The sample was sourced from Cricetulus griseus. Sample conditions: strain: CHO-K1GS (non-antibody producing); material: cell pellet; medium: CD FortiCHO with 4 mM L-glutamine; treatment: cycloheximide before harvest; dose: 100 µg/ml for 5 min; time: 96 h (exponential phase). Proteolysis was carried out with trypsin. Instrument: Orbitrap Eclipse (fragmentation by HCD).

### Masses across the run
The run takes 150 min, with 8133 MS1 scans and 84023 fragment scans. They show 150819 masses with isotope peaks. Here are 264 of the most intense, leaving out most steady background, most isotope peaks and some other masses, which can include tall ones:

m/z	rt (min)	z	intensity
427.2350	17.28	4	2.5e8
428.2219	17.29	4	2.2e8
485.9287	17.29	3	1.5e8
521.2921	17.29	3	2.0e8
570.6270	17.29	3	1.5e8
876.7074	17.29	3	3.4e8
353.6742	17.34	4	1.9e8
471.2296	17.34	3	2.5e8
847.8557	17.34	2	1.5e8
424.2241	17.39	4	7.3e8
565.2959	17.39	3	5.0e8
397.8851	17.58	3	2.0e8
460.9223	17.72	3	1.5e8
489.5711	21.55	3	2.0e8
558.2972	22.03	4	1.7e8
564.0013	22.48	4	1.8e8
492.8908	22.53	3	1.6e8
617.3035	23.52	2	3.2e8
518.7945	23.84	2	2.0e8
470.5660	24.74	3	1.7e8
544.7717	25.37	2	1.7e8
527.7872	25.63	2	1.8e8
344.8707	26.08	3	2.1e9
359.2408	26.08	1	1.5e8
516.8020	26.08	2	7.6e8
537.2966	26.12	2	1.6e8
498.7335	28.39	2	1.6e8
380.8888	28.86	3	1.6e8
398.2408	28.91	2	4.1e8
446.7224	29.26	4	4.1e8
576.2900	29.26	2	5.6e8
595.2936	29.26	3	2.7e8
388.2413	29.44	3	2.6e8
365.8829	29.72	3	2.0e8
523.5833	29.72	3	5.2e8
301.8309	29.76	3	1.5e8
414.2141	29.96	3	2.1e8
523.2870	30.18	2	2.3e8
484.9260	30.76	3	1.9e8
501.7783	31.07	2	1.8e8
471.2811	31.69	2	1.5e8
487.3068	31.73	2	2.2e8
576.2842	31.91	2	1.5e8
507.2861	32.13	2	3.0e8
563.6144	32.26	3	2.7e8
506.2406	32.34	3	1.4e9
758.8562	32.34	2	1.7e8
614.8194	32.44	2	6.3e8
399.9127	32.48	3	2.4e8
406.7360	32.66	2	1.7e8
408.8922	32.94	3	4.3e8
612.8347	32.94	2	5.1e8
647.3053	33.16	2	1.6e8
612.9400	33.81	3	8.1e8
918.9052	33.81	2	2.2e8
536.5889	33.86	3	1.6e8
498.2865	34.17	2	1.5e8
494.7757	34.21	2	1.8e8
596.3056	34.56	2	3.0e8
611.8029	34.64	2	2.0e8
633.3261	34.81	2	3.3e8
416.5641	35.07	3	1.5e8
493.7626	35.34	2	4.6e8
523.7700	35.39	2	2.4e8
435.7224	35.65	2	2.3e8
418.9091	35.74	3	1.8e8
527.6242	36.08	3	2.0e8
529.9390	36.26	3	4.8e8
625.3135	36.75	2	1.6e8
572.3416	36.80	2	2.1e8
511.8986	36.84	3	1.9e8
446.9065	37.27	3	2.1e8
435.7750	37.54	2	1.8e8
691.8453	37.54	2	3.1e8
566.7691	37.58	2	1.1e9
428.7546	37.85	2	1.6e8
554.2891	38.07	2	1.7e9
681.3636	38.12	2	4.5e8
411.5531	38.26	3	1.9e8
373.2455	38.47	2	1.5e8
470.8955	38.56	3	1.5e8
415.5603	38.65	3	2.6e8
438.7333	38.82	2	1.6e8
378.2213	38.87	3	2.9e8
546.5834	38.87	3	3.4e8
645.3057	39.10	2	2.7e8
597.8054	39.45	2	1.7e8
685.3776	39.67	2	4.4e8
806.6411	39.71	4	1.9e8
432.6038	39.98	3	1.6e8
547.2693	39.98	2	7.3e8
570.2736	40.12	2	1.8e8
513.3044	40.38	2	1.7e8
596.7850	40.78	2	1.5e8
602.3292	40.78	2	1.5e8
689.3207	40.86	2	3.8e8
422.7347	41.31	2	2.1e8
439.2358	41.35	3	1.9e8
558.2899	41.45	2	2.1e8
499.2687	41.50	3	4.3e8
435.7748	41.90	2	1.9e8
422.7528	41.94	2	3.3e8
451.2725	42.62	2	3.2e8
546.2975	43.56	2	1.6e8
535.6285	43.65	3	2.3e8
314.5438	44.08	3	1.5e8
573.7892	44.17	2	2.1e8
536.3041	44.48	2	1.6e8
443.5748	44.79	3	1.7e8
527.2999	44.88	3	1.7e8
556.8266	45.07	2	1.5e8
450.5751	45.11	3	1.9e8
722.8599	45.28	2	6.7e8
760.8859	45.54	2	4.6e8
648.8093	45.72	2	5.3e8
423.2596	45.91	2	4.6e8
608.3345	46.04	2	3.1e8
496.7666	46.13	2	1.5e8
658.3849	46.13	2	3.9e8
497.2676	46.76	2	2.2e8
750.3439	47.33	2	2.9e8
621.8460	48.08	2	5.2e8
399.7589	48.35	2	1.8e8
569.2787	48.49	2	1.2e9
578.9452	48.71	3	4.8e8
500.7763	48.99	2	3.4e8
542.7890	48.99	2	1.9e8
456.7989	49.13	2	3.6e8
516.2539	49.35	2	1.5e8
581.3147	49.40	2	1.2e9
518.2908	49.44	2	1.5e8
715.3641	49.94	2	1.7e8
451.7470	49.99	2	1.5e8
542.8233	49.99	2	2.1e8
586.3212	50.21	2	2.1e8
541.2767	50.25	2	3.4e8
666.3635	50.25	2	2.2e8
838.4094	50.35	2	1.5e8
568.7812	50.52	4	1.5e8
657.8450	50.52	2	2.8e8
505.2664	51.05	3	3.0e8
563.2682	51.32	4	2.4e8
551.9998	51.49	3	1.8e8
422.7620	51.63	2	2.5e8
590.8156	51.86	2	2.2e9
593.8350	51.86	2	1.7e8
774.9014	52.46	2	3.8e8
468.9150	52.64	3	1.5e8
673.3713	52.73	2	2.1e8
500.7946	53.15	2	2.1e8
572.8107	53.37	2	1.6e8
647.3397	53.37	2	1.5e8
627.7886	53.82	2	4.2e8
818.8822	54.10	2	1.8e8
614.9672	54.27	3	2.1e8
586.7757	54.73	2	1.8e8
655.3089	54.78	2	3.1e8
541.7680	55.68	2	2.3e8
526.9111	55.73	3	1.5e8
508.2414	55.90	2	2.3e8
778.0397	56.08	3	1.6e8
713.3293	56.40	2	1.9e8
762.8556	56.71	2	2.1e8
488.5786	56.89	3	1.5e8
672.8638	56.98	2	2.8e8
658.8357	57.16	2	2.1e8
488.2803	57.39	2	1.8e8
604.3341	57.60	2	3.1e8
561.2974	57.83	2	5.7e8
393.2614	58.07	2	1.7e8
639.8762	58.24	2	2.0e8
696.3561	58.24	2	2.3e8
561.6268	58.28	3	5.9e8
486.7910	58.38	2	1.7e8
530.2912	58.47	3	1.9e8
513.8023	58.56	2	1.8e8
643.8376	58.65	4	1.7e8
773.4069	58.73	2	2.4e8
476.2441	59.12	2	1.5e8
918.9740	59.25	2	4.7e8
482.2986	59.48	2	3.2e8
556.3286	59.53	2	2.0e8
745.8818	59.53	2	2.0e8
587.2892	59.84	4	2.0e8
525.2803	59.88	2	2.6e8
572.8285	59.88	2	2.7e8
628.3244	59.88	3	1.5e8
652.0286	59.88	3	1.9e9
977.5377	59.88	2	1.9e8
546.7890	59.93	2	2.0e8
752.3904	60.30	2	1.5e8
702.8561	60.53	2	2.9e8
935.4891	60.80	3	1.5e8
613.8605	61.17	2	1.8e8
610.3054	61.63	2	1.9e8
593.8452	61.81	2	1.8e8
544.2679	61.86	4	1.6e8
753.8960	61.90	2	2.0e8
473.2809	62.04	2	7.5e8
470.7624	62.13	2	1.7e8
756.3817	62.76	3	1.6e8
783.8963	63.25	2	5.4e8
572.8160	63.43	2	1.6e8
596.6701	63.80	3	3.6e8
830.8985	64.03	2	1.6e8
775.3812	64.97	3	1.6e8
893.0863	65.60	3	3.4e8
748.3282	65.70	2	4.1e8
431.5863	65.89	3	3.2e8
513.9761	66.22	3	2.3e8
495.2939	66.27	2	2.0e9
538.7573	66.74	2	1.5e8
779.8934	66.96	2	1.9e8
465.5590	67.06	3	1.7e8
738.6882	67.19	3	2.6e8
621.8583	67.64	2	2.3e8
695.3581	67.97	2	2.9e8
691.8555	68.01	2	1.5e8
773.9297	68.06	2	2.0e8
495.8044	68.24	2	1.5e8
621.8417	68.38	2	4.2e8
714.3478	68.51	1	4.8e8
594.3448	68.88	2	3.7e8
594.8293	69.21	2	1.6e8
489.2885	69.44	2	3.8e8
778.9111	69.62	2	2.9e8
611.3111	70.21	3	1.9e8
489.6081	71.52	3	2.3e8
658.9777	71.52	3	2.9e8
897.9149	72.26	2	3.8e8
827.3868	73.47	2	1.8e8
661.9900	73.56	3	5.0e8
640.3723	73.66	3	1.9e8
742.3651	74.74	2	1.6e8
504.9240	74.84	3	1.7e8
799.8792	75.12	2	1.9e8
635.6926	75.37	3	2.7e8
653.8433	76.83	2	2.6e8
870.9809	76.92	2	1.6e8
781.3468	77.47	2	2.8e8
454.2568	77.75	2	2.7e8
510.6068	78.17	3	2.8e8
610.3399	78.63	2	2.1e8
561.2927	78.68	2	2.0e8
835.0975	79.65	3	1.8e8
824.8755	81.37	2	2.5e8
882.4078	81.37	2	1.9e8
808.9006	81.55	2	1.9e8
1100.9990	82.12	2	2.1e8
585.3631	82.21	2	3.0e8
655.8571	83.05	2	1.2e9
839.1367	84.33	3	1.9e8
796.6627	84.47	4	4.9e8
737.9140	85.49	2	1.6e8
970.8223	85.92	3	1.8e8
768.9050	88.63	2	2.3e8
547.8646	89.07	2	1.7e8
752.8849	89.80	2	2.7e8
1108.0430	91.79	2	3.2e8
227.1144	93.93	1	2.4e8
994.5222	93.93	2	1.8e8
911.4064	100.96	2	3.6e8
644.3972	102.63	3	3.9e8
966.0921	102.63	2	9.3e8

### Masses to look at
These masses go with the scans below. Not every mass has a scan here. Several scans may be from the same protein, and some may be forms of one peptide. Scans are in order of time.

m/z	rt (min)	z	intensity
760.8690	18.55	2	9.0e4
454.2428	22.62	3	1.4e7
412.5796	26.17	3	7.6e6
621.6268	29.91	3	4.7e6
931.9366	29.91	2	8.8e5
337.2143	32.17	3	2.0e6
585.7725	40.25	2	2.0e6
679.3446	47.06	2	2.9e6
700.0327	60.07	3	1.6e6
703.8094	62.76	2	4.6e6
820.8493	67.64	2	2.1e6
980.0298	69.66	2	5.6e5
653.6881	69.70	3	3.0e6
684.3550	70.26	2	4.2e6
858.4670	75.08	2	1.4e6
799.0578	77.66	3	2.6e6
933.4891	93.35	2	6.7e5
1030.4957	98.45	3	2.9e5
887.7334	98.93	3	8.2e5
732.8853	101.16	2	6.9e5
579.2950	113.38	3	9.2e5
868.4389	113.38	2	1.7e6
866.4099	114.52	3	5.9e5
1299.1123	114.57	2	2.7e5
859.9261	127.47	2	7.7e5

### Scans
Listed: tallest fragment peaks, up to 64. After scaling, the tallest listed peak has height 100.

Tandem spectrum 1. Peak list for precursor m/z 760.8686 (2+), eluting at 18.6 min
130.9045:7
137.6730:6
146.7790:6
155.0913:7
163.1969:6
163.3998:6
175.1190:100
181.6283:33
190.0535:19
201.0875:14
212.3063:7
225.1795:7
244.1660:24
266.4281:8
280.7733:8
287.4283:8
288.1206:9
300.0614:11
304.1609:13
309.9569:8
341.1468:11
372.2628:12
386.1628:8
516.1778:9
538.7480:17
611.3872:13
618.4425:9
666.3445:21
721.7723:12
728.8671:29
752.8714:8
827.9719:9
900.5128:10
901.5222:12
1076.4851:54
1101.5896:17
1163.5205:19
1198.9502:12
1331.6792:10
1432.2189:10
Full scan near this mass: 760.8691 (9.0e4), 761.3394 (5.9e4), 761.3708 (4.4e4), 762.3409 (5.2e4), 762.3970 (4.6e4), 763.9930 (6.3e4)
Fragment assignments: y2 +PK (244.1660) | y3 +K (372.2628) | y6 +PAA (611.3872) | y9 +TST (900.5128) | y11 +NS (1101.5896) | y13 +TE (1331.6792) | y13^2 (666.3445) | b1 +[Acetyl]-M[Oxidation] (190.0535) | b4-18 (516.1778) | parent-64^2 (728.8671)
Best match: [Acetyl]-M[Oxidation]TENSTSTPAAKPK [highly likely]
Source protein: Histone H1.0 (LOC100752547, G3I501)

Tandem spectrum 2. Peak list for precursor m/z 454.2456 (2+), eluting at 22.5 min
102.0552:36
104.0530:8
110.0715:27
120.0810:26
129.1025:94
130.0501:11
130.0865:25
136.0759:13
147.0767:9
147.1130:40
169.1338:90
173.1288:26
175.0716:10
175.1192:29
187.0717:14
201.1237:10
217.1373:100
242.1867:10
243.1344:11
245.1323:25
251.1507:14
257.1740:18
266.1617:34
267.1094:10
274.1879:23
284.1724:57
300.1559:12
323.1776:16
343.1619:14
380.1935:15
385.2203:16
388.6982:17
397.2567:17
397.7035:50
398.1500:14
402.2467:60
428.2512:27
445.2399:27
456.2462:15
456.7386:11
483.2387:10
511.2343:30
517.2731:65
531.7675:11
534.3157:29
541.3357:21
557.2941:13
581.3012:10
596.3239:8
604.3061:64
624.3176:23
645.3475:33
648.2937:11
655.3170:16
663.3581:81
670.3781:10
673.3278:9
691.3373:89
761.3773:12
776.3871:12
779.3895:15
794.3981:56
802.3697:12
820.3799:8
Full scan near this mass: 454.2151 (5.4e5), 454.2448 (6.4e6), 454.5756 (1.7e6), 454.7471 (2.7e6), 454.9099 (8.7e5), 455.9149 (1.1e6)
Fragment assignments: no assignments
Best match: no reliable match
A peptide near this m/z would explain some peaks: LKGELESSDQVR [z=3] - y1 (175.1192) | b2 (242.1867) | y2 (274.1879) | y3 (402.2467) | b4 (428.2512) | y4 (517.2731) | b5 (541.3357) | y5 (604.3061) | b6 (670.3781) | y6 (691.3373) | y7 (820.3799)

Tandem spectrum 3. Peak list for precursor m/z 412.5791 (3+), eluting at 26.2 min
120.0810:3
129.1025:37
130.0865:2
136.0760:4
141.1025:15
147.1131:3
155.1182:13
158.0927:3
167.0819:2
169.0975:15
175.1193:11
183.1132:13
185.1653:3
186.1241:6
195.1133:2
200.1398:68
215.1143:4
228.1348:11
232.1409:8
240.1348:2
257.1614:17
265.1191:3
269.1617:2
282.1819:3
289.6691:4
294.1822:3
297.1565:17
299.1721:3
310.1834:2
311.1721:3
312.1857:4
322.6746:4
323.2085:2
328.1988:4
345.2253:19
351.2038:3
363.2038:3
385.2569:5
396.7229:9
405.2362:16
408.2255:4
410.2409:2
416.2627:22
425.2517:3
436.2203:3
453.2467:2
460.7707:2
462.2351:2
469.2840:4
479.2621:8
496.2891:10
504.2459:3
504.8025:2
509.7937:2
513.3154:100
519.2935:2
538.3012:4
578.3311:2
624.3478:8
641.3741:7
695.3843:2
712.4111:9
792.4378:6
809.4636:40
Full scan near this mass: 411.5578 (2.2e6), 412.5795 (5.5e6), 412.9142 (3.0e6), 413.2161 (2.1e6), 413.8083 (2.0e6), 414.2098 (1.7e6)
Fragment assignments: y1 +R (175.1193) | y2 +G (232.1409) | y3 +L (345.2253) | y4 +A (416.2627) | y5 +P (513.3154) | y5^2 (257.1614) | y6 +Q (641.3741) | y7 +A (712.4111) | y8 +P (809.4636) | y8^2 (405.2362) | y9^2 +K (469.2840) | y10^2 +A (504.8025) | b2 +NI (228.1348) | b3 +A (299.1721) | y1-17 (158.0927) | y2-17 (215.1143) | y3-17 (328.1988) | y5-17 (496.2891) | y6-17 (624.3478) | y7-17 (695.3843) | y8-17 (792.4378) | y8-17^2 (396.7229) | y9-17^2 (460.7707) | b4-17 (410.2409) | b6-17 (578.3311) | b6-17^2 (289.6691) | a2 (200.1398) | internal-PA-28 (141.1025) | internal-PA (169.0975) | internal-PAL (282.1819) | internal-PAQ (297.1565) | internal-KPAQ (425.2517)
Best match: NIAKPAQPALGR [almost certain]
Source protein: RNA cytidine acetyltransferase (Nat10, G3GYY4)

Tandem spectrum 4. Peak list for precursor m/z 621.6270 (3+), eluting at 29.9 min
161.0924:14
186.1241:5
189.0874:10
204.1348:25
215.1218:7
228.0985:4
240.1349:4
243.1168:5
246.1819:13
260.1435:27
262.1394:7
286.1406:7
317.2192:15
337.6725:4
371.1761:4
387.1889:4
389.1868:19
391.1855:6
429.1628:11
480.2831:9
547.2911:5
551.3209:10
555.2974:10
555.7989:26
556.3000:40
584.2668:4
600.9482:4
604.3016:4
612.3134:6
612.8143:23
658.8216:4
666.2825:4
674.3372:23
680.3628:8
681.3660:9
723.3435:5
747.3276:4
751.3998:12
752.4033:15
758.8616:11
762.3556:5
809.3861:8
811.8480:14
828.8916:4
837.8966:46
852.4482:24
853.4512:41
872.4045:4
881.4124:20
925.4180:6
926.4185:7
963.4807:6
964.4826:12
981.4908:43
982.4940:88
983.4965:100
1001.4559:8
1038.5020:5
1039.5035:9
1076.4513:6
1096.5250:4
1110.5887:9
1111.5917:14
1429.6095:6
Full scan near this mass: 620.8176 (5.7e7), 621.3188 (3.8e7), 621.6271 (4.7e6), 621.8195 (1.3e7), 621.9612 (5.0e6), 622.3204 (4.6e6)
Fragment assignments: y2 +VK (246.1819) | y6 (674.3372) | y6^2 (337.6725) | y11^2 (658.8216) | y12^2 +E (723.3435) | y13^2 +A (758.8616) | y14^2 +T (809.3861) | y15^2 +G (837.8966) | y16^2 +S (881.4124) | b2 +TS (189.0874) | b10 (1076.4513) | y15-18^2 (828.8916) | y16-18^2 (872.4045) | b3-18 (228.0985) | a2 (161.0924)
Best match: TSGTAEERDEIPSEDVK [almost certain]
Source protein: Protein O-mannosyl-transferase TMTC3 (Tmtc3, A0A9J7F5M0)
Another precursor seems to contribute: MKETAEAYLGK [z=2] - y2 (204.1348) | b2 (260.1435) | y3 (317.2192) | b3 (389.1868) | y4 (480.2831) | y5 (551.3209) | y6 (680.3628) | y7 (751.3998) | y8 (852.4482) | y9 (981.4908)

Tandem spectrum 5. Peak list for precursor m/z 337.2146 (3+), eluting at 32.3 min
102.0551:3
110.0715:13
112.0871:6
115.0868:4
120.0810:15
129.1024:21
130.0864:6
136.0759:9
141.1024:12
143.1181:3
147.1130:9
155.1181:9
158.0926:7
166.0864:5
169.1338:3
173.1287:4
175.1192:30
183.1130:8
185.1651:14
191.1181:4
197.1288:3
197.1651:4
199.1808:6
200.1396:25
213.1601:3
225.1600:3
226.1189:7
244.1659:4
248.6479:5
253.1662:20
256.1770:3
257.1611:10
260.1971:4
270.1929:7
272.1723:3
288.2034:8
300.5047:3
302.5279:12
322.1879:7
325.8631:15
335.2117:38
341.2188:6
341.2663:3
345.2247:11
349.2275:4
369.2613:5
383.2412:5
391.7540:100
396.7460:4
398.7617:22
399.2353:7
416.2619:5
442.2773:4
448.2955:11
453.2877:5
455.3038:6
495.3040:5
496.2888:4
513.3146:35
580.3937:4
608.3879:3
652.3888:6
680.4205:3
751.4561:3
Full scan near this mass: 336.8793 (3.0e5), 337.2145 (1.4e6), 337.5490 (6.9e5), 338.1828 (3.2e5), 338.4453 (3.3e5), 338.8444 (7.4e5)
Fragment assignments: y1 +R (175.1192) | y2 +L (288.2034) | y3 +Q (416.2619) | y4 +P (513.3146) | y4^2 (257.1611) | y5^2 +R (335.2117) | y6^2 +L (391.7540) | y7^2 +I (448.2955) | b3 +NIL (341.2188) | y1-17 (158.0926) | y2-18 (270.1929) | y3-17 (399.2353) | y4-18 (495.3040) | y4-17 (496.2888) | y4-17^2 (248.6479) | y5-17 (652.3888) | y6-17^2 (383.2412) | a2 (200.1396) | internal-PQ (226.1189) | R-17 immonium (112.0871)
Best match: NILRPQLR [almost certain]
Source protein: Exosome complex component 10 (H671_2g6267, A0A061IDI5)

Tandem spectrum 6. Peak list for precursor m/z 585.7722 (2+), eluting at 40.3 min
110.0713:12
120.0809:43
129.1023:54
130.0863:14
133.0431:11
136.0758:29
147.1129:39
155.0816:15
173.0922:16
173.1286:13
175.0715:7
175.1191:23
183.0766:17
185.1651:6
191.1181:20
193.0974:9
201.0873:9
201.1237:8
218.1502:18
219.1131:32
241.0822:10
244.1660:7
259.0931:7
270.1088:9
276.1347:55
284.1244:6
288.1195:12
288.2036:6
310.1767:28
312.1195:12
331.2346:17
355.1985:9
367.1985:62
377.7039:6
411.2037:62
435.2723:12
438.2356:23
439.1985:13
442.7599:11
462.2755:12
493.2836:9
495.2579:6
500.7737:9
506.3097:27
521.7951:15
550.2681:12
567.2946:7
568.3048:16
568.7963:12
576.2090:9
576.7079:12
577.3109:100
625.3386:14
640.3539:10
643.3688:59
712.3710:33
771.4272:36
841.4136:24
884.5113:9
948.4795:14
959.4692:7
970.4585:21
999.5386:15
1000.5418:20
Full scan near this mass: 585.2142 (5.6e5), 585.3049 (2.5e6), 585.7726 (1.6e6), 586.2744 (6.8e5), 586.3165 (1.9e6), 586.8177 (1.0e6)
Fragment assignments: y1 +K (147.1129) | y2 +A (218.1502) | y3 +L (331.2346) | y4 +M (462.2755) | y5 +Y (625.3386) | y6 +S (712.3710) | y7 +E (841.4136) | y8 +E (970.4585) | b2 +EA (201.0873) | y1-18 (129.1023) | y1-17 (130.0863) | y2-17 (201.1237) | b2-18 (183.0766) | b3-18 (312.1195) | a2 (173.0922) | Y immonium (136.0758)
Best match: EAEESYMLAK [almost certain]
Source protein: Protein O-mannosyl-transferase TMTC3 (Tmtc3, A0A9J7F5M0)

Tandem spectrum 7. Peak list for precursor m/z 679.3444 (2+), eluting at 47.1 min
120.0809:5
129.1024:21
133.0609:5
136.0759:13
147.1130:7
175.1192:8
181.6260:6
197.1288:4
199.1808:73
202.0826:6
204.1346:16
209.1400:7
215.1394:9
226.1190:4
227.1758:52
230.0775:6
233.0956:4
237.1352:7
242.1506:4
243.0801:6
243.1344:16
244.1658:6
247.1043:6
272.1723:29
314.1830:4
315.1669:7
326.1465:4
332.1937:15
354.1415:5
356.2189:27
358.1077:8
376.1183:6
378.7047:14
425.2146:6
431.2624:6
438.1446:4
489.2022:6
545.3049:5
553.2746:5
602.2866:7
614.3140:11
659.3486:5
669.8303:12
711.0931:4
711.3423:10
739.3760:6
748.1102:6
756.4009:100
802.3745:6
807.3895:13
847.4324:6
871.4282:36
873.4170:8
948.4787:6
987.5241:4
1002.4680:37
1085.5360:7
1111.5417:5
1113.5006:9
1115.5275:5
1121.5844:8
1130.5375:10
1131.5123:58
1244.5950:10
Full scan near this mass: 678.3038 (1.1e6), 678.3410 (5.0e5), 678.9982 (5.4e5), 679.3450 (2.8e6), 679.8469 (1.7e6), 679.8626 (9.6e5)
Fragment assignments: y1 +K (147.1130) | y2 +G (204.1346) | y3 +Q (332.1937) | y4 +V (431.2624) | y5 +N (545.3049) | y6 +N (659.3486) | y7 +P (756.4009) | y7^2 (378.7047) | y8 +D (871.4282) | y9 +M (1002.4680) | y10 +E (1131.5123) | y11 +L (1244.5950) | b2 +IL (227.1758) | b3 +E (356.2189) | b5 +MD (602.2866) | y1-18 (129.1024) | y3-18 (314.1830) | y3-17 (315.1669) | y7-17 (739.3760) | y10-18 (1113.5006) | a2 (199.1808) | internal-LE-28 (215.1394) | internal-LE (243.1344) | internal-PNN (326.1465) | internal-EMD-18 (358.1077) | internal-EMD (376.1183) | internal-PNNV (425.2146) | internal-LEMD (489.2022) | internal-PNNVQ (553.2746)
Best match: ILEMDPNNVQGK [almost certain]
Source protein: Protein O-mannosyl-transferase TMTC3 (Tmtc3, A0A9J7F5M0)

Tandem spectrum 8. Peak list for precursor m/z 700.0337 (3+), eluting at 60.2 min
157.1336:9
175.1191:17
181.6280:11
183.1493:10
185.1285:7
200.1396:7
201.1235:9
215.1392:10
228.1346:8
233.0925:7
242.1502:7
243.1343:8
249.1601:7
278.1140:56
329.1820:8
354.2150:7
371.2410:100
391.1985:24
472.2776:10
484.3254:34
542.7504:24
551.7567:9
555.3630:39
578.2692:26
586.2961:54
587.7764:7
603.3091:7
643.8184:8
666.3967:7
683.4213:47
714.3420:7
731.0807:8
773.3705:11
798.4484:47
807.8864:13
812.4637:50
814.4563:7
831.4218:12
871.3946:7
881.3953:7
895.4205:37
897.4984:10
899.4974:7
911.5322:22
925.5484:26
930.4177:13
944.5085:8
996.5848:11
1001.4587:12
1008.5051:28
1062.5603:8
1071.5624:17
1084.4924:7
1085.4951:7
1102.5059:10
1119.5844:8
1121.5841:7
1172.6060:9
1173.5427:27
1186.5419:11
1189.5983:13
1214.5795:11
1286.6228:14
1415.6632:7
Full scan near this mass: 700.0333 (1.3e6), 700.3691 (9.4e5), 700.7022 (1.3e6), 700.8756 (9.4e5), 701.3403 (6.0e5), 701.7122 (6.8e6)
Fragment assignments: y1 +R (175.1191) | y3 +PV (371.2410) | y4 +I (484.3254) | y5 +A (555.3630) | y6 +Q (683.4213) | y7 +E (812.4637) | y8 +L (925.5484) | y9 +A (996.5848) | b6 (714.3420) | b8 +SE (930.4177) | b9 +A (1001.4587) | b10 +T (1102.5059) | b10^2 (551.7567) | b11 +A (1173.5427) | b12 +L (1286.6228) | b12^2 (643.8184) | b13 +E (1415.6632) | b15^2 +QA (807.8864) | y3-17 (354.2150) | y6-17 (666.3967) | b10-18 (1084.4924) | b10-18^2 (542.7504) | b11-18^2 (578.2692) | internal-AL-28 (157.1336) | internal-AL (185.1285) | internal-LE-28 (215.1392) | internal-LE (243.1343) | b10-18 M+1 (1085.4951)
Best match: KQAQEESEATALEQAIPVR [almost certain]
Source protein: Exosome complex component 10 (H671_2g6267, A0A061IDI5)
Another precursor seems to contribute: AGVTC[Carbamidomethyl]IVLPAENR [z=2] - b3 (228.1346) | b4 (329.1820) | y5 (586.2961) | y7 (798.4484) | b8 (814.4563) | y8 (911.5322) | y9 (1071.5624) | y10 (1172.6060)

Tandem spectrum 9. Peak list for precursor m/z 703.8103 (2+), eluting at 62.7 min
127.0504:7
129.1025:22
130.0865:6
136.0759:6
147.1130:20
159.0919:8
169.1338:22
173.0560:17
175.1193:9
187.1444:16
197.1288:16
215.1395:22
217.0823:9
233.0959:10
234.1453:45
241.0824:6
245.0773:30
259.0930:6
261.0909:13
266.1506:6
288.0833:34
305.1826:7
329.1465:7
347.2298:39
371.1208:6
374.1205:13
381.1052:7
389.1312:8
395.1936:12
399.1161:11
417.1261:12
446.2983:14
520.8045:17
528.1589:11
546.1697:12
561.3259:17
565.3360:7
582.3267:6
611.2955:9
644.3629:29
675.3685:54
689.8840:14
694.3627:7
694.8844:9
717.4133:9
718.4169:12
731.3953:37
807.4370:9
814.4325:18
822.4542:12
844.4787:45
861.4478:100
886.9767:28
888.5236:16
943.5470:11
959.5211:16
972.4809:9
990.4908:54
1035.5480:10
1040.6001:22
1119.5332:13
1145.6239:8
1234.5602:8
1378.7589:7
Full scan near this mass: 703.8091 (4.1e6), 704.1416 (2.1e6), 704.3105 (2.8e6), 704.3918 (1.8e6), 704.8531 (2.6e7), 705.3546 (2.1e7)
Fragment assignments: y1 +K (147.1130) | y2 +S (234.1453) | y3 +L (347.2298) | y4 +V (446.2983) | y5 +D (561.3259) | y6 +N (675.3685) | y7 +W (861.4478) | y8 +E (990.4908) | y9 +E (1119.5332) | y10 +D (1234.5602) | b2 +GD (173.0560) | b3 +D (288.0833) | b4 +E (417.1261) | b5 +E (546.1697) | y1-18 (129.1025) | y1-17 (130.0865) | y8-18 (972.4809) | b4-18 (399.1161) | b5-18 (528.1589) | a4 (389.1312) | internal-DE-28 (217.0823) | internal-EE-18 (241.0824) | internal-DE (245.0773) | internal-EE (259.0930) | internal-NDV (329.1465) | internal-DEE (374.1205) | W immonium (159.0919)
Best match: GDDEEWNDVLSK [almost certain]
Source protein: RNA cytidine acetyltransferase (Nat10, G3GYY4)
Another precursor seems to contribute: TLVNKEEPPKELPPAEPVLSPLEGTK [z=4] - b2 (215.1395) | y3 (305.1826) | y6 (644.3629) | y7 (731.3953) | b7 (814.4325) | y8 (844.4787) | y9 (943.5470) | y10 (1040.6001) | b12 (1378.7589)

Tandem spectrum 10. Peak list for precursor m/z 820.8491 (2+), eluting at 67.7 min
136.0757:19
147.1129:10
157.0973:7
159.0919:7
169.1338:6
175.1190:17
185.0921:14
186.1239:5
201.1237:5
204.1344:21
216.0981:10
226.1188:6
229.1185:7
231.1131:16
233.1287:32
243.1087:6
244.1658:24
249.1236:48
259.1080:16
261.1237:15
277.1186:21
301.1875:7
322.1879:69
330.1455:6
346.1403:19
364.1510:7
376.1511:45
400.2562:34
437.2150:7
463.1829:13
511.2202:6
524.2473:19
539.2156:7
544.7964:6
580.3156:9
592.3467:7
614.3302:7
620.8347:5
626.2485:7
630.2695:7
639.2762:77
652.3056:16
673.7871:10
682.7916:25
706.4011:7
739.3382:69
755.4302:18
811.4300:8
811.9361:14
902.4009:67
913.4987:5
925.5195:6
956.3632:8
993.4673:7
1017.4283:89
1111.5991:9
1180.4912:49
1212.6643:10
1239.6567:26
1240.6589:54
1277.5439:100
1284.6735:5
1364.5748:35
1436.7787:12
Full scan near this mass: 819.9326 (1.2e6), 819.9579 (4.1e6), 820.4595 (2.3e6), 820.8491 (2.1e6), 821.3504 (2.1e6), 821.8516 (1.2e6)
Fragment assignments: y1 +R (175.1190) | y2 +F (322.1879) | y3 +D (437.2150) | y4 +S (524.2473) | y5 +Q (652.3056) | y6 +S (739.3382) | y7 +Y (902.4009) | y8 +D (1017.4283) | y9 +Y (1180.4912) | y10 +P (1277.5439) | y10^2 (639.2762) | y11 +S (1364.5748) | y11^2 (682.7916) | b2 +EF (277.1186) | b3 +S (364.1510) | y10-18^2 (630.2695) | y11-18^2 (673.7871) | b2-18 (259.1080) | b3-18 (346.1403) | a2 (249.1236) | internal-SP-28 (157.0973) | internal-SP (185.0921) | internal-SQ (216.0981) | internal-PY-28 (233.1287) | internal-PY (261.1237) | internal-PYD (376.1511) | internal-SPYD (463.1829) | internal-PYDY (539.2156) | internal-PYDYS (626.2485) | Y immonium (136.0757)
Best match: EFSPYDYSQSDFR [almost certain]
Source protein: Exosome complex component 10 (H671_2g6267, A0A061IDI5)

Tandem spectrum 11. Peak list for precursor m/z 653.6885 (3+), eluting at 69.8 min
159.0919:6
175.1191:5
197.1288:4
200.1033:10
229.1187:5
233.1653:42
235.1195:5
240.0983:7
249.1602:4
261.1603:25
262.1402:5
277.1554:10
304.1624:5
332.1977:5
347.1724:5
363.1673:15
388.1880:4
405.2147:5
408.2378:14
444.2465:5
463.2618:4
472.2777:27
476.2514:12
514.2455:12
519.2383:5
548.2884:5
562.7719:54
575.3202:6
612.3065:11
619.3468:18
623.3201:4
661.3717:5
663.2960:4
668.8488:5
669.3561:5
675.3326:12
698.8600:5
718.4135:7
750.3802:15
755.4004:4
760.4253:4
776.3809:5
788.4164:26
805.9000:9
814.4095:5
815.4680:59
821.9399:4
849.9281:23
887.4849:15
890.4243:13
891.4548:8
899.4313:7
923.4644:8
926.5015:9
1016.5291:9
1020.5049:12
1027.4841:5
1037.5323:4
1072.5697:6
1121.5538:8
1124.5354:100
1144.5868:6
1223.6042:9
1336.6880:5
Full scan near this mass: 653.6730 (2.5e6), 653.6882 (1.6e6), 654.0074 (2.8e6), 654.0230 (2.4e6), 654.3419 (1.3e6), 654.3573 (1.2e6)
Fragment assignments: y2 +DK (262.1402) | y4 +PI (472.2777) | y5 +F (619.3468) | y6 +V (718.4135) | y7 +P (815.4680) | y7^2 (408.2378) | y9 +EQ (1072.5697) | b4 (444.2465) | b7 +SSG (675.3326) | b8 +I (788.4164) | b9 +V (887.4849) | b10 +E (1016.5291) | b11 +Q (1144.5868) | y8-17 (926.5015) | y8-18^2 (463.2618) | a8 (760.4253)
Best match: DKISSSGIVEQPVFPIDK [almost certain]
Source protein: Protein O-mannosyl-transferase TMTC3 (Tmtc3, A0A9J7F5M0)
Another precursor seems to contribute: IFAQYLVPHNLETEER [z=3] - y1 (175.1191) | b2 (261.1603) | y2 (304.1624) | b3 (332.1977) | b5 (623.3201) | y5 (663.2960) | y6 (776.3809) | y7 (890.4243) | y8 (1027.4841) | y9 (1124.5354) | y10 (1223.6042) | y11 (1336.6880)

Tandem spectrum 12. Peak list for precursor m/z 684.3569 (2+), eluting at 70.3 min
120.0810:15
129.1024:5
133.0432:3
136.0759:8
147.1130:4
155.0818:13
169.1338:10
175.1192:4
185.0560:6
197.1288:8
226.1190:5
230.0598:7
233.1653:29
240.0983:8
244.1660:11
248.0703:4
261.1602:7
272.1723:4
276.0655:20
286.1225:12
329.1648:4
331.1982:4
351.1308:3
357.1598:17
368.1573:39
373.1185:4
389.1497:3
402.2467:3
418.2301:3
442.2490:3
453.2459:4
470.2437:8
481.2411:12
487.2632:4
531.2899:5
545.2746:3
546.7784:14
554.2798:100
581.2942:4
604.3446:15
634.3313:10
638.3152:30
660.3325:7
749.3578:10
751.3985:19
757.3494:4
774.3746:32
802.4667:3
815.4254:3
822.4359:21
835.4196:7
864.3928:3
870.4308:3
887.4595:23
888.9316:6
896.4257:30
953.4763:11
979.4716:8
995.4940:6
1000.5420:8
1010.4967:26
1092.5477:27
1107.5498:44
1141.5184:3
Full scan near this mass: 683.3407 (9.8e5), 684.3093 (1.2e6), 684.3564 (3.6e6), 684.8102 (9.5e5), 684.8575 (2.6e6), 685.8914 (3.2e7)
Fragment assignments: y1 +K (147.1130) | y2 +P (244.1660) | y3 +S (331.1982) | y4 +S (418.2301) | y5 +Y (581.2942) | y6 +G (638.3152) | y7 +I (751.3985) | y8 +A (822.4359) | y9 +M (953.4763) | y10 +G (1010.4967) | y11 +P (1107.5498) | y11^2 (554.2798) | b2 +FL (261.1602) | y1-18 (129.1024) | y11-18^2 (545.2746) | a2 (233.1653) | internal-PG (155.0818) | internal-PGM (286.1225) | internal-PGMA (357.1598) | internal-PGMAI (470.2437) | F immonium (120.0810) | Y immonium (136.0759)
Best match: FLPGMAIGYSSPK [almost certain]
Source protein: Exosome complex component 10 (H671_2g6267, A0A061IDI5)

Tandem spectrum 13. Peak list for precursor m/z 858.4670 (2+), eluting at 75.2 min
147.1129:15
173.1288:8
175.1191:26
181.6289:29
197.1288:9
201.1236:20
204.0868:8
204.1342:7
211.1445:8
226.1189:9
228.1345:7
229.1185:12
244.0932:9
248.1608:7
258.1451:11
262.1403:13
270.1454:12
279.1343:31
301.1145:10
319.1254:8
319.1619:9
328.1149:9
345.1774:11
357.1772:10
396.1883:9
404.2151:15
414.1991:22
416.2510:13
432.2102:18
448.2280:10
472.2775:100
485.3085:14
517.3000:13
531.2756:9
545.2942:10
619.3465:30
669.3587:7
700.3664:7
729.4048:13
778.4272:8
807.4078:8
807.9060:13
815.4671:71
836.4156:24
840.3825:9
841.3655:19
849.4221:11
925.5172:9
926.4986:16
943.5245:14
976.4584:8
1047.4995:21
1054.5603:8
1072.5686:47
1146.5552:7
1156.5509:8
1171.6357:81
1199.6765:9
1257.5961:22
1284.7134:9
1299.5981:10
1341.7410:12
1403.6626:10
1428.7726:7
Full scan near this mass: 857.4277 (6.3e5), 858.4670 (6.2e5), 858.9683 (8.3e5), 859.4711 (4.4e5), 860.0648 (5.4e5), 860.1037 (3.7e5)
Compared with scan 11, the neutral mass is about 243.12 Da lighter. Shared peaks include that scan's y2, y4, y5, y7 and y9. Shifted by that mass: that scan's b4 to 201.1236 (b2 here), b7 to 432.2102 (b5 here), b8 to 545.2942 (b6 here).
Fragment assignments: y1 +K (147.1129) | y2 +D (262.1403) | y4 +PI (472.2775) | y5 +F (619.3465) | y7 +PV (815.4671) | y8 +Q (943.5245) | y9 +E (1072.5686) | y10 +V (1171.6357) | y11 +I (1284.7134) | y12 +G (1341.7410) | y13 +S (1428.7726) | b2 +IS (201.1236) | b5 +SSG (432.2102) | b6 +I (545.2942) | y8-18 (925.5172) | y8-17 (926.4986) | y9-18 (1054.5603) | b3-18 (270.1454) | b4-18 (357.1772) | b5-18 (414.1991) | a2 (173.1288) | a5 (404.2151) | a6 (517.3000) | internal-PV (197.1288) | internal-PI (211.1445) | internal-QP (226.1189) | internal-VE (229.1185) | internal-SGI (258.1451) | internal-SSSG (319.1254) | internal-SSGI (345.1774) | internal-PVFPID (669.3587)
Best match: ISSSGIVEQPVFPIDK [almost certain]
Source protein: Protein O-mannosyl-transferase TMTC3 (Tmtc3, A0A9J7F5M0)

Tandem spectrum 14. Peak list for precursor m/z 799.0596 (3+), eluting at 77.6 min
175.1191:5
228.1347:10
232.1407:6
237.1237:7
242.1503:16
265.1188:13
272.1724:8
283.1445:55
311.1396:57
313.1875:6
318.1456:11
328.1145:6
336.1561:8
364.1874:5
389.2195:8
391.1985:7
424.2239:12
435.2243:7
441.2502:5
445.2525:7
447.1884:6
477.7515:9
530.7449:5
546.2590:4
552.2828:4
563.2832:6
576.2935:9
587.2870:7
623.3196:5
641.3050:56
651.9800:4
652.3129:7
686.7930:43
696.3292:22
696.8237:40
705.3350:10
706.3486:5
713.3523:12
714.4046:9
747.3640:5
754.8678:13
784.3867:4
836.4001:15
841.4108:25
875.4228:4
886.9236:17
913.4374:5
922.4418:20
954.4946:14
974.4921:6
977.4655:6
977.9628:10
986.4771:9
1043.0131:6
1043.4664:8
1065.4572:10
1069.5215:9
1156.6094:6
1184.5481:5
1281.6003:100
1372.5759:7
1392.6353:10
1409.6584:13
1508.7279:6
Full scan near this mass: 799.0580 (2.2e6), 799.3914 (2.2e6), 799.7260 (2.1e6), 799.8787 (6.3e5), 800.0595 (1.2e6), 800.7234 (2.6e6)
Fragment assignments: y1 +R (175.1191) | y2 +G (232.1407) | y4 +NV (445.2525) | y5 +M (576.2935) | y6 +H (713.3523) | y7 +A (784.3867) | y8 +G (841.4108) | y9 +I (954.4946) | y9^2 (477.7515) | y10 +D (1069.5215) | y11 +D (1184.5481) | y12 +P (1281.6003) | y12^2 (641.3050) | y13 +Q (1409.6584) | y13^2 (705.3350) | y14 +V (1508.7279) | y14^2 (754.8678) | y15^2 +Y (836.4001) | y16^2 +T (886.9236) | y17^2 +A (922.4418) | y18^2 +Q (986.4771) | y19^2 +L (1043.0131) | b2 +YF (311.1396) | b3 +L (424.2239) | b4 +Q (552.2828) | b5 +A (623.3196) | y6-17 (696.3292) | y13-17 (1392.6353) | y13-17^2 (696.8237) | y17-18^2 (913.4374) | y18-18^2 (977.4655) | y18-17^2 (977.9628) | a2 (283.1445) | internal-VQ (228.1347) | internal-TY-28 (237.1237) | internal-LQ (242.1503) | internal-TY (265.1188) | internal-LQA (313.1875) | internal-ATY-18 (318.1456) | internal-PDD (328.1145) | internal-ATY (336.1561) | internal-TYV (364.1874) | internal-FLQ (389.2195) | internal-YVQ (391.1985) | internal-ATYV (435.2243)
Best match: YFLQATYVQPDDIGAHMNVGR [almost certain]
Source protein: Protein O-mannosyl-transferase TMTC3 (Tmtc3, A0A9J7F5M0)

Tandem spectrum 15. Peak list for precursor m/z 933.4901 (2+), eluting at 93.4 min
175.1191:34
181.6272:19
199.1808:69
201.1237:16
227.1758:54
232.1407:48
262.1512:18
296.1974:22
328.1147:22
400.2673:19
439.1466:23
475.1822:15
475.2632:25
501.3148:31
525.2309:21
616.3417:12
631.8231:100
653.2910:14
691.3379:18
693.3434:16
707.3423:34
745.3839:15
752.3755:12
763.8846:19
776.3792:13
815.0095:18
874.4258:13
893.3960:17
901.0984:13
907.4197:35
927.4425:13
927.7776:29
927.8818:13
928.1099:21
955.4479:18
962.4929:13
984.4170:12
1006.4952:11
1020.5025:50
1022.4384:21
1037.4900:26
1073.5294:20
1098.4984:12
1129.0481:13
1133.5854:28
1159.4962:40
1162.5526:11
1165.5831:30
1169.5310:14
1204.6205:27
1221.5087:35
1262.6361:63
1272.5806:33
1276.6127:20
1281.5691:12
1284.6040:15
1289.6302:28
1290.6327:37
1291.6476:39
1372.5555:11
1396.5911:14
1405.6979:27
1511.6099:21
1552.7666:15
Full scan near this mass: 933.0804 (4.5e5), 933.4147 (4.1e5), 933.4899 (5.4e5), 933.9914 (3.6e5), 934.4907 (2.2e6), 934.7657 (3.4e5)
Fragment assignments: y7 (776.3792) | y8 +M (907.4197) | y9 +L (1020.5025) | y10 +I (1133.5854) | y11 +A (1204.6205) | y12 +S (1291.6476) | y13 +N (1405.6979) | y14 +F (1552.7666) | b2 +LS (201.1237) | b3-18 (296.1974)
Best match: LSLFNSAILMQESGEVK [almost certain]
Source protein: Protein O-mannosyl-transferase TMTC3 (Tmtc3, A0A9J7F5M0)

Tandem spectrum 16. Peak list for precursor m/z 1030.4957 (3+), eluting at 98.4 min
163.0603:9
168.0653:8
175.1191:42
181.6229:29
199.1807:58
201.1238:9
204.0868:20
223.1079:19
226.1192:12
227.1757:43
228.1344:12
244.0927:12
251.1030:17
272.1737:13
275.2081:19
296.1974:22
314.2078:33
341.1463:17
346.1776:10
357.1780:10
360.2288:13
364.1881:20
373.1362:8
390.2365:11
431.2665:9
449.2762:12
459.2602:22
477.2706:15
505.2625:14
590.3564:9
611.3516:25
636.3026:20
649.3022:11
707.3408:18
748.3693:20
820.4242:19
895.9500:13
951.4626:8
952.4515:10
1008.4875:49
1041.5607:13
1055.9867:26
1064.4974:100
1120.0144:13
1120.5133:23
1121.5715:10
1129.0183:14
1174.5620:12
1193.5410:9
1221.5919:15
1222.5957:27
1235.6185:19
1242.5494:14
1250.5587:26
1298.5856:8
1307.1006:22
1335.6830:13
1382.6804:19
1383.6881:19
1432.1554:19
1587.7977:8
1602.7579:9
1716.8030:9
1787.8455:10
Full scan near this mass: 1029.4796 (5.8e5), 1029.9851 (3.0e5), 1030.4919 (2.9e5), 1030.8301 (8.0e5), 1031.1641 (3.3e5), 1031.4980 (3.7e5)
Fragment assignments: y2 +KK (275.2081) | y3 +D (390.2365) | y4 +D (505.2625) | y5 +M (636.3026) | y6 +A (707.3408) | y7 +L (820.4242) | y8 +M (951.4626) | y9 +G (1008.4875) | y10 +L (1121.5715) | y11 +N (1235.6185) | y12 +F (1382.6804) | y14 +GY (1602.7579) | y15 +N (1716.8030) | y16 +A (1787.8455) | y19^2 +PQD (1064.4974) | y20^2 +E (1129.0183) | y21^2 +E (1193.5410) | y22^2 +N (1250.5587) | y23^2 +I (1307.1006) | y25^2 +SY (1432.1554) | b2 +LL (227.1757) | b3 +S (314.2078) | b4 +Y (477.2706) | b5 +I (590.3564) | y19-17^2 (1055.9867) | y20-18^2 (1120.0144) | y20-17^2 (1120.5133) | y23-17^2 (1298.5856) | b3-18 (296.1974) | b4-18 (459.2602) | a2 (199.1807) | a4 (449.2762) | internal-LS (201.1238) | internal-SY-28 (223.1079) | internal-PQ (226.1192) | internal-IN (228.1344) | internal-NE (244.0927) | internal-SY (251.1030) | internal-PQD (341.1463) | internal-LSY-18 (346.1776) | internal-INE (357.1780) | internal-LSY (364.1881) | internal-NEE (373.1362) | y12 M+1 (1383.6881)
Best match: LLSYINEEPQDANGYFNLGMLAMDDKK [almost certain]
Source protein: Protein O-mannosyl-transferase TMTC3 (Tmtc3, A0A9J7F5M0)

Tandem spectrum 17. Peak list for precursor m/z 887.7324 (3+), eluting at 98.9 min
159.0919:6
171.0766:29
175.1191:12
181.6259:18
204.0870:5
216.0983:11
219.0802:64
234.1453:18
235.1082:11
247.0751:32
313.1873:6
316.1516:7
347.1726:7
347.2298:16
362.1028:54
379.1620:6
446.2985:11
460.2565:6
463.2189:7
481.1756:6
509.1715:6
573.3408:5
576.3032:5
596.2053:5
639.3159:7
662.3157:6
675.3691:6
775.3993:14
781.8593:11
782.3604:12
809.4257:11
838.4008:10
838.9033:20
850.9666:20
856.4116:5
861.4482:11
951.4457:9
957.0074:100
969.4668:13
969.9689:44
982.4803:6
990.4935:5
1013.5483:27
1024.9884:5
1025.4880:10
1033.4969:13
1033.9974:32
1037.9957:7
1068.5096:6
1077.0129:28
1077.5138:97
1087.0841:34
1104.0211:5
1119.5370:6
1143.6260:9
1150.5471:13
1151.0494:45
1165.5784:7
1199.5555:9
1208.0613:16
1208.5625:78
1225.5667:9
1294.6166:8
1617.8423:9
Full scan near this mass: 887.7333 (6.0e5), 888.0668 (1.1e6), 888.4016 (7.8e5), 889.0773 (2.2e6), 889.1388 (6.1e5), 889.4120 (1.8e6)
Against scan 9, this peptide measures about 1254.57 Da heavier. Recurring here: scan 9's y2, y3, y4, y6, y7, y8 and y9.
Fragment assignments: y2 +SK (234.1453) | y3 +L (347.2298) | y4 +V (446.2985) | y6 +ND (675.3691) | y7 +W (861.4482) | y8 +E (990.4935) | y9 +E (1119.5370) | y13^2 (781.8593) | y14^2 +I (838.4008) | y16^2 +YV (969.4668) | y17^2 +Q (1033.4969) | y18^2 +S (1077.0129) | y19^2 +F (1150.5471) | y20^2 +D (1208.0613) | b2 +DM (247.0751) | b3 +D (362.1028) | b4 +F (509.1715) | b5 +S (596.2053) | y17-17^2 (1024.9884) | y18-17^2 (1068.5096) | y20-17^2 (1199.5555) | a2 (219.0802) | a4 (481.1756) | internal-SQY (379.1620) | W immonium (159.0919) | y13^2 M+1 (782.3604) | y14^2 M+1 (838.9033) | y17-17^2 M+1 (1025.4880)
Best match: DMDFSQYVIRGDDEEWNDVLSK [almost certain]
Source protein: RNA cytidine acetyltransferase (Nat10, G3GYY4)

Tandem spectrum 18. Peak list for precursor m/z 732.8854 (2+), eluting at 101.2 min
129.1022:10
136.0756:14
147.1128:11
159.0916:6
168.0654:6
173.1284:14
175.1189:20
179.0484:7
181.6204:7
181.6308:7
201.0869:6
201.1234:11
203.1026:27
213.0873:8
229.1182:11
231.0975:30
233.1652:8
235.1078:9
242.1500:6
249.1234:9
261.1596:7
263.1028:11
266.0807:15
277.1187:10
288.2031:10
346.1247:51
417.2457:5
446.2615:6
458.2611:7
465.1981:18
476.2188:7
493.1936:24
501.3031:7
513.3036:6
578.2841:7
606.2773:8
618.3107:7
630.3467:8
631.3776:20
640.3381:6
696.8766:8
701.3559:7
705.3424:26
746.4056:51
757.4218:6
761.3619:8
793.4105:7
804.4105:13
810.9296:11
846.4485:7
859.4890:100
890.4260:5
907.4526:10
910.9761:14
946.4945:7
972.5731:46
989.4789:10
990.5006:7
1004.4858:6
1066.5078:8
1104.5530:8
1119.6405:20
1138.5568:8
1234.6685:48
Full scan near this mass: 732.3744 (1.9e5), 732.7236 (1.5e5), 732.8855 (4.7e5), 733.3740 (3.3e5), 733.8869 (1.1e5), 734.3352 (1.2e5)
Fragment assignments: y1 +R (175.1189) | y2 +L (288.2031) | y3 +E (417.2457) | y5 +TL (631.3776) | y6 +D (746.4056) | y7 +L (859.4890) | y8 +I (972.5731) | y9 +F (1119.6405) | y10 +D (1234.6685) | b2 +TE (231.0975) | b3 +D (346.1247) | b4 +F (493.1936) | b5 +I (606.2773) | y4-17 (513.3036) | b2-18 (213.0873) | b6-18 (701.3559) | a2 (203.1026) | a4 (465.1981) | a5 (578.2841) | internal-LD-28 (201.1234) | internal-LD (229.1182) | internal-FI-28 (233.1652) | internal-DF-28 (235.1078) | internal-FI (261.1596) | internal-DF (263.1028)
Best match: TEDFILDTLELR [almost certain]
Source protein: Exosome complex component 10 (H671_2g6267, A0A061IDI5)

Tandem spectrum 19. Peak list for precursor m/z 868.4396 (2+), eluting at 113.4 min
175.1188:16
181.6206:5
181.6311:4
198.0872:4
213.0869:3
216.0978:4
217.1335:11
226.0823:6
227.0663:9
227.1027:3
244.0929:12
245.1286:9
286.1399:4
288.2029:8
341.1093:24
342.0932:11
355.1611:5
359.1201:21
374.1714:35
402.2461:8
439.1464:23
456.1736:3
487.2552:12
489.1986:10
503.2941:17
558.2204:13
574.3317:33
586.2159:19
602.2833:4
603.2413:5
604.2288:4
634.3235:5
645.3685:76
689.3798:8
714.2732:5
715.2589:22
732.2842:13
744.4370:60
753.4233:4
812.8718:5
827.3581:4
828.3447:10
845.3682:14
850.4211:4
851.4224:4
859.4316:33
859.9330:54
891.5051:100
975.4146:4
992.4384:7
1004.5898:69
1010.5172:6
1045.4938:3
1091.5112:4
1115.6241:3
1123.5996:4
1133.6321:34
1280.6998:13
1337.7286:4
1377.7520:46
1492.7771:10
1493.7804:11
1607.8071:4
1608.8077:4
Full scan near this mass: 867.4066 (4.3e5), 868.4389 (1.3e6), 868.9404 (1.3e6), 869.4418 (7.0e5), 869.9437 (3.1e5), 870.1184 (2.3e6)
Fragment assignments: y1 +R (175.1188) | y2 +I (288.2029) | y3 +N (402.2461) | y4 +T (503.2941) | y5 +A (574.3317) | y6 +A (645.3685) | y7 +V (744.4370) | y8 +F (891.5051) | y9 +L (1004.5898) | y10 +E (1133.6321) | y11 +F (1280.6998) | y12 +P (1377.7520) | y12^2 (689.3798) | y13 +D (1492.7771) | y14 +D (1607.8071) | b2 +QD (244.0929) | b3 +D (359.1201) | b4 +P (456.1736) | b5 +F (603.2413) | b6 +E (732.2842) | b7 +L (845.3682) | b8 +F (992.4384) | b9 +V (1091.5112) | y10-18 (1115.6241) | b2-18 (226.0823) | b2-17 (227.0663) | b3-18 (341.1093) | b3-17 (342.0932) | b4-17 (439.1464) | b5-17 (586.2159) | b6-18 (714.2732) | b6-17 (715.2589) | b7-18 (827.3581) | b7-17 (828.3447) | b8-17 (975.4146) | a2 (216.0978) | parent-18^2 (859.4316) | internal-DP (213.0869) | internal-PF-28 (217.1335) | internal-PF (245.1286) | internal-PFE (374.1714) | internal-PFEL (487.2552) | internal-DPFE (489.1986) | internal-PFELF (634.3235) | parent-18^2 M+1 (859.9330) | y13 M+1 (1493.7804) | y14 M+1 (1608.8077)
Best match: QDDPFELFVAATNIR [almost certain]
Source protein: RNA cytidine acetyltransferase (Nat10, G3GYY4)

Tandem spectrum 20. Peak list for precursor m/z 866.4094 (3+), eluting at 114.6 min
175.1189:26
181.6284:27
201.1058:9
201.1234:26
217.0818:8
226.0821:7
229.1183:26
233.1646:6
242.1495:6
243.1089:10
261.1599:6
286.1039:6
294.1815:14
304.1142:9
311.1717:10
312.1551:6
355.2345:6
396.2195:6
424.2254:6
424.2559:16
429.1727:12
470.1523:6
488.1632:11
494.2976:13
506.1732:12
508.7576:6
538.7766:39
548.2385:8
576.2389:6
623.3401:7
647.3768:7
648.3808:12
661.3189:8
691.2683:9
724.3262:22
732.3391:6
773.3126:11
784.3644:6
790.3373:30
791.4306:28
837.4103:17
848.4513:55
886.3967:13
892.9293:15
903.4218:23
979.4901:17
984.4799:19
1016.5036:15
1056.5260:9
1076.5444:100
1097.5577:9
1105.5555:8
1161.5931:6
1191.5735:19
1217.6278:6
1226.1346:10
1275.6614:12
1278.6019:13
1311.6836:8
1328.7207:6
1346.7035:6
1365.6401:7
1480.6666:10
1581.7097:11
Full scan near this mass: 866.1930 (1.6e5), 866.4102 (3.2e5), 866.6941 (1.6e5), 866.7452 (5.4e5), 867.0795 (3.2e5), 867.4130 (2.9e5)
Fragment assignments: y2 +FK (294.1815) | y4 +SL (494.2976) | y5 +E (623.3401) | y7 +PA (791.4306) | y7^2 (396.2195) | y8 +G (848.4513) | y9 +M (979.4901) | y10 +P (1076.5444) | y10^2 (538.7766) | y11 +D (1191.5735) | y12 +S (1278.6019) | y13 +S (1365.6401) | y14 +D (1480.6666) | y15 +T (1581.7097) | b2 +NQ (243.1089) | b4 +DA (429.1727) | b5 +F (576.2389) | b6 +D (691.2683) | b7 +V (790.3373) | b8 +I (903.4218) | b9 +I (1016.5036) | b2-17 (226.0821) | b7-17 (773.3126) | b8-17 (886.3967) | internal-SL (201.1234) | internal-TD (217.0818) | internal-TDS-18 (286.1039) | internal-TDS (304.1142)
Best match: NQDAFDVIITDSSDPMGPAESLFK [almost certain]
Source protein: Exosome complex component 10 (H671_2g6267, A0A061IDI5)
Another precursor seems to contribute: LFEYGGFPPESNYLFLGDYVDR [z=3] - y1 (175.1189) | b2 (261.1599) | y6 (724.3262) | y7 (837.4103) | y8 (984.4799) | y9 (1097.5577)

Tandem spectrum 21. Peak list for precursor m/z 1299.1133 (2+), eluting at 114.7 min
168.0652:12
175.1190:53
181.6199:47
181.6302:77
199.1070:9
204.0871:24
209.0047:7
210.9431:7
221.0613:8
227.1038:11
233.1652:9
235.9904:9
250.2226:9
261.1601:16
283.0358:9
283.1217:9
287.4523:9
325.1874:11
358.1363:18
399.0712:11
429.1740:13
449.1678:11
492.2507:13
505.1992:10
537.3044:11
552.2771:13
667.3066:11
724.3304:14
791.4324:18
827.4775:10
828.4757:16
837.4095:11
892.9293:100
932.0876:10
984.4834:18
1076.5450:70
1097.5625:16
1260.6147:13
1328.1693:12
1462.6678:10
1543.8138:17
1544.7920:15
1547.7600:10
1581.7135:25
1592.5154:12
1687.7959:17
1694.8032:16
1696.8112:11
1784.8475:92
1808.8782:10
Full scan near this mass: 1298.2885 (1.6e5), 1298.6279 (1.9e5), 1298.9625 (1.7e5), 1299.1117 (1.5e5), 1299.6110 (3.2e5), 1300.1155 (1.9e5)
Same neutral mass as scan 20, in a different charge state and at about the same time. The peaks in common include scan 20's b4, y7, y10 and y15.
Fragment assignments: y7 (791.4324) | y10 +PMG (1076.5450) | y15 (1581.7135) | y16 +I (1694.8032) | b3 +NQD (358.1363) | b4 +A (429.1740) | y14-18 (1462.6678)
Best match: NQDAFDVIITDSSDPMGPAESLFK [highly likely]
Source protein: Exosome complex component 10 (H671_2g6267, A0A061IDI5)
Another precursor seems to contribute: LFEYGGFPPESNYLFLGDYVDR [z=2] - y1 (175.1190) | b2 (261.1601) | y4 (552.2771) | b6 (667.3066) | y6 (724.3304) | y7 (837.4095) | y8 (984.4834) | y9 (1097.5625) | y14 (1687.7959) | y15 (1784.8475)

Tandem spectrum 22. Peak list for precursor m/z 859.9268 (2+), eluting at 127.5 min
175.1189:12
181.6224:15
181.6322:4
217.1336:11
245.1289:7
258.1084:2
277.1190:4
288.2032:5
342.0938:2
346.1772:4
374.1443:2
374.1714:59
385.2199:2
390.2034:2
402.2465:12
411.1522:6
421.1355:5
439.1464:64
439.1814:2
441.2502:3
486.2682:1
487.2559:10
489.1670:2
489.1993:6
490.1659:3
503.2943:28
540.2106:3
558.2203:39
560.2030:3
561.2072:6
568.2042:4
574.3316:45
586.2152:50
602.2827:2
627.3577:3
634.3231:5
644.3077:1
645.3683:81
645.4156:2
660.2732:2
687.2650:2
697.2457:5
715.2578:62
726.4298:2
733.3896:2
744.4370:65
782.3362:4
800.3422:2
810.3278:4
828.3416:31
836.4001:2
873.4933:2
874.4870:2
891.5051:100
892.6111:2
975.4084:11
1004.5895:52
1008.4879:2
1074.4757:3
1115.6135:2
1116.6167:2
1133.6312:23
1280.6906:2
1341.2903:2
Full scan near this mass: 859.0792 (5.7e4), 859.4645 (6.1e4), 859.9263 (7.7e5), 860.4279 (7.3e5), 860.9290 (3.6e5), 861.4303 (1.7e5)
Against scan 19, the neutral mass is about 17.03 Da lighter. Recurring here: scan 19's y4, y5, y6, y7, y8, y9, y10 and y11. Shifted by that mass: that scan's b3 to 342.0938, b4 to 439.1464, b5 to 586.2152, b6 to 715.2578, b7 to 828.3416.
Fragment assignments: y1 +R (175.1189) | y2 +I (288.2032) | y3 +N (402.2465) | y4 +T (503.2943) | y5 +A (574.3316) | y6 +A (645.3683) | y7 +V (744.4370) | y8 +F (891.5051) | y9 +L (1004.5895) | y10 +E (1133.6312) | y11 +F (1280.6906) | b3 +[Gln->pyro-Glu]-QDD (342.0938) | b4 +P (439.1464) | b5 +F (586.2152) | b6 +E (715.2578) | b7 +L (828.3416) | b8 +F (975.4084) | b9 +V (1074.4757) | y3-17 (385.2199) | y4-17 (486.2682) | y6-18 (627.3577) | y7-18 (726.4298) | y8-18 (873.4933) | y8-17 (874.4870) | y10-18 (1115.6135) | b4-18 (421.1355) | b5-18 (568.2042) | b6-18 (697.2457) | b7-18 (810.3278) | a4 (411.1522) | a5 (558.2203) | a6 (687.2650) | a7 (800.3422) | internal-PF-28 (217.1336) | internal-PF (245.1289) | internal-FE (277.1190) | internal-PFE (374.1714) | internal-FEL (390.2034) | internal-PFEL (487.2559) | internal-DPFE (489.1993) | internal-PFELF (634.3231) | internal-PFELFV (733.3896) | y10-18 M+1 (1116.6167)
Best match: [Gln->pyro-Glu]-QDDPFELFVAATNIR [almost certain]
Source protein: RNA cytidine acetyltransferase (Nat10, G3GYY4)

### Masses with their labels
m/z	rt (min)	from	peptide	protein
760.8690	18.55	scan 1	[Acetyl]-M[Oxidation]TENSTSTPAAKPK	Histone H1.0 (G3I501)
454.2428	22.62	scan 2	unlabelled	-
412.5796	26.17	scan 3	NIAKPAQPALGR	Nat10
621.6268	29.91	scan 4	TSGTAEERDEIPSEDVK	Tmtc3
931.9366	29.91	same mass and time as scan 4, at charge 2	TSGTAEERDEIPSEDVK	Tmtc3
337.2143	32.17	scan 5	NILRPQLR	Exosome complex component 10 (A0A061IDI5)
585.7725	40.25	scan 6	EAEESYMLAK	Tmtc3
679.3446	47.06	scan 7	ILEMDPNNVQGK	Tmtc3
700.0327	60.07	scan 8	KQAQEESEATALEQAIPVR	Exosome complex component 10 (A0A061IDI5)
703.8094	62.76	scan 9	GDDEEWNDVLSK	Nat10
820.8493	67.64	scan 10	EFSPYDYSQSDFR	Exosome complex component 10 (A0A061IDI5)
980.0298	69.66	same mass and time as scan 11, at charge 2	DKISSSGIVEQPVFPIDK	Tmtc3
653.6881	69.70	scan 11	DKISSSGIVEQPVFPIDK	Tmtc3
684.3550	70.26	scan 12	FLPGMAIGYSSPK	Exosome complex component 10 (A0A061IDI5)
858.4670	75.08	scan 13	ISSSGIVEQPVFPIDK	Tmtc3
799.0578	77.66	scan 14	YFLQATYVQPDDIGAHMNVGR	Tmtc3
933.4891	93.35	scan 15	LSLFNSAILMQESGEVK	Tmtc3
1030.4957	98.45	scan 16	LLSYINEEPQDANGYFNLGMLAMDDKK	Tmtc3
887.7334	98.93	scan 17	DMDFSQYVIRGDDEEWNDVLSK	Nat10
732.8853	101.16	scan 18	TEDFILDTLELR	Exosome complex component 10 (A0A061IDI5)
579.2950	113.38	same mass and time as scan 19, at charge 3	QDDPFELFVAATNIR	Nat10
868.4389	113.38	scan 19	QDDPFELFVAATNIR	Nat10
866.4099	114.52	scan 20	NQDAFDVIITDSSDPMGPAESLFK	Exosome complex component 10 (A0A061IDI5)
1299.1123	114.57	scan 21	NQDAFDVIITDSSDPMGPAESLFK	Exosome complex component 10 (A0A061IDI5)
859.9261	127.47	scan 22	[Gln->pyro-Glu]-QDDPFELFVAATNIR	Nat10

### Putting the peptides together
- Scans 3, 9, 17, 19 and 22: 4 peptides of RNA cytidine acetyltransferase (Nat10, G3GYY4). These scans cover residues 89-103, 799-810 and 957-978 of its 1025 residues.
- Scans 4, 6, 7, 11, 13, 14, 15 and 16: 8 peptides of Protein O-mannosyl-transferase TMTC3 (Tmtc3, A0A9J7F5M0). These scans cover residues 477-497, 507-516, 641-657, 666-692, 772-783 and 825-859 of its 925 residues.
- Scans 5, 8, 10, 12, 18, 20 and 21: 6 peptides of Exosome complex component 10 (H671_2g6267, A0A061IDI5). These scans cover residues 179-186, 335-346, 750-768, 814-826, 966-978 and 993-1016 of its 1165 residues.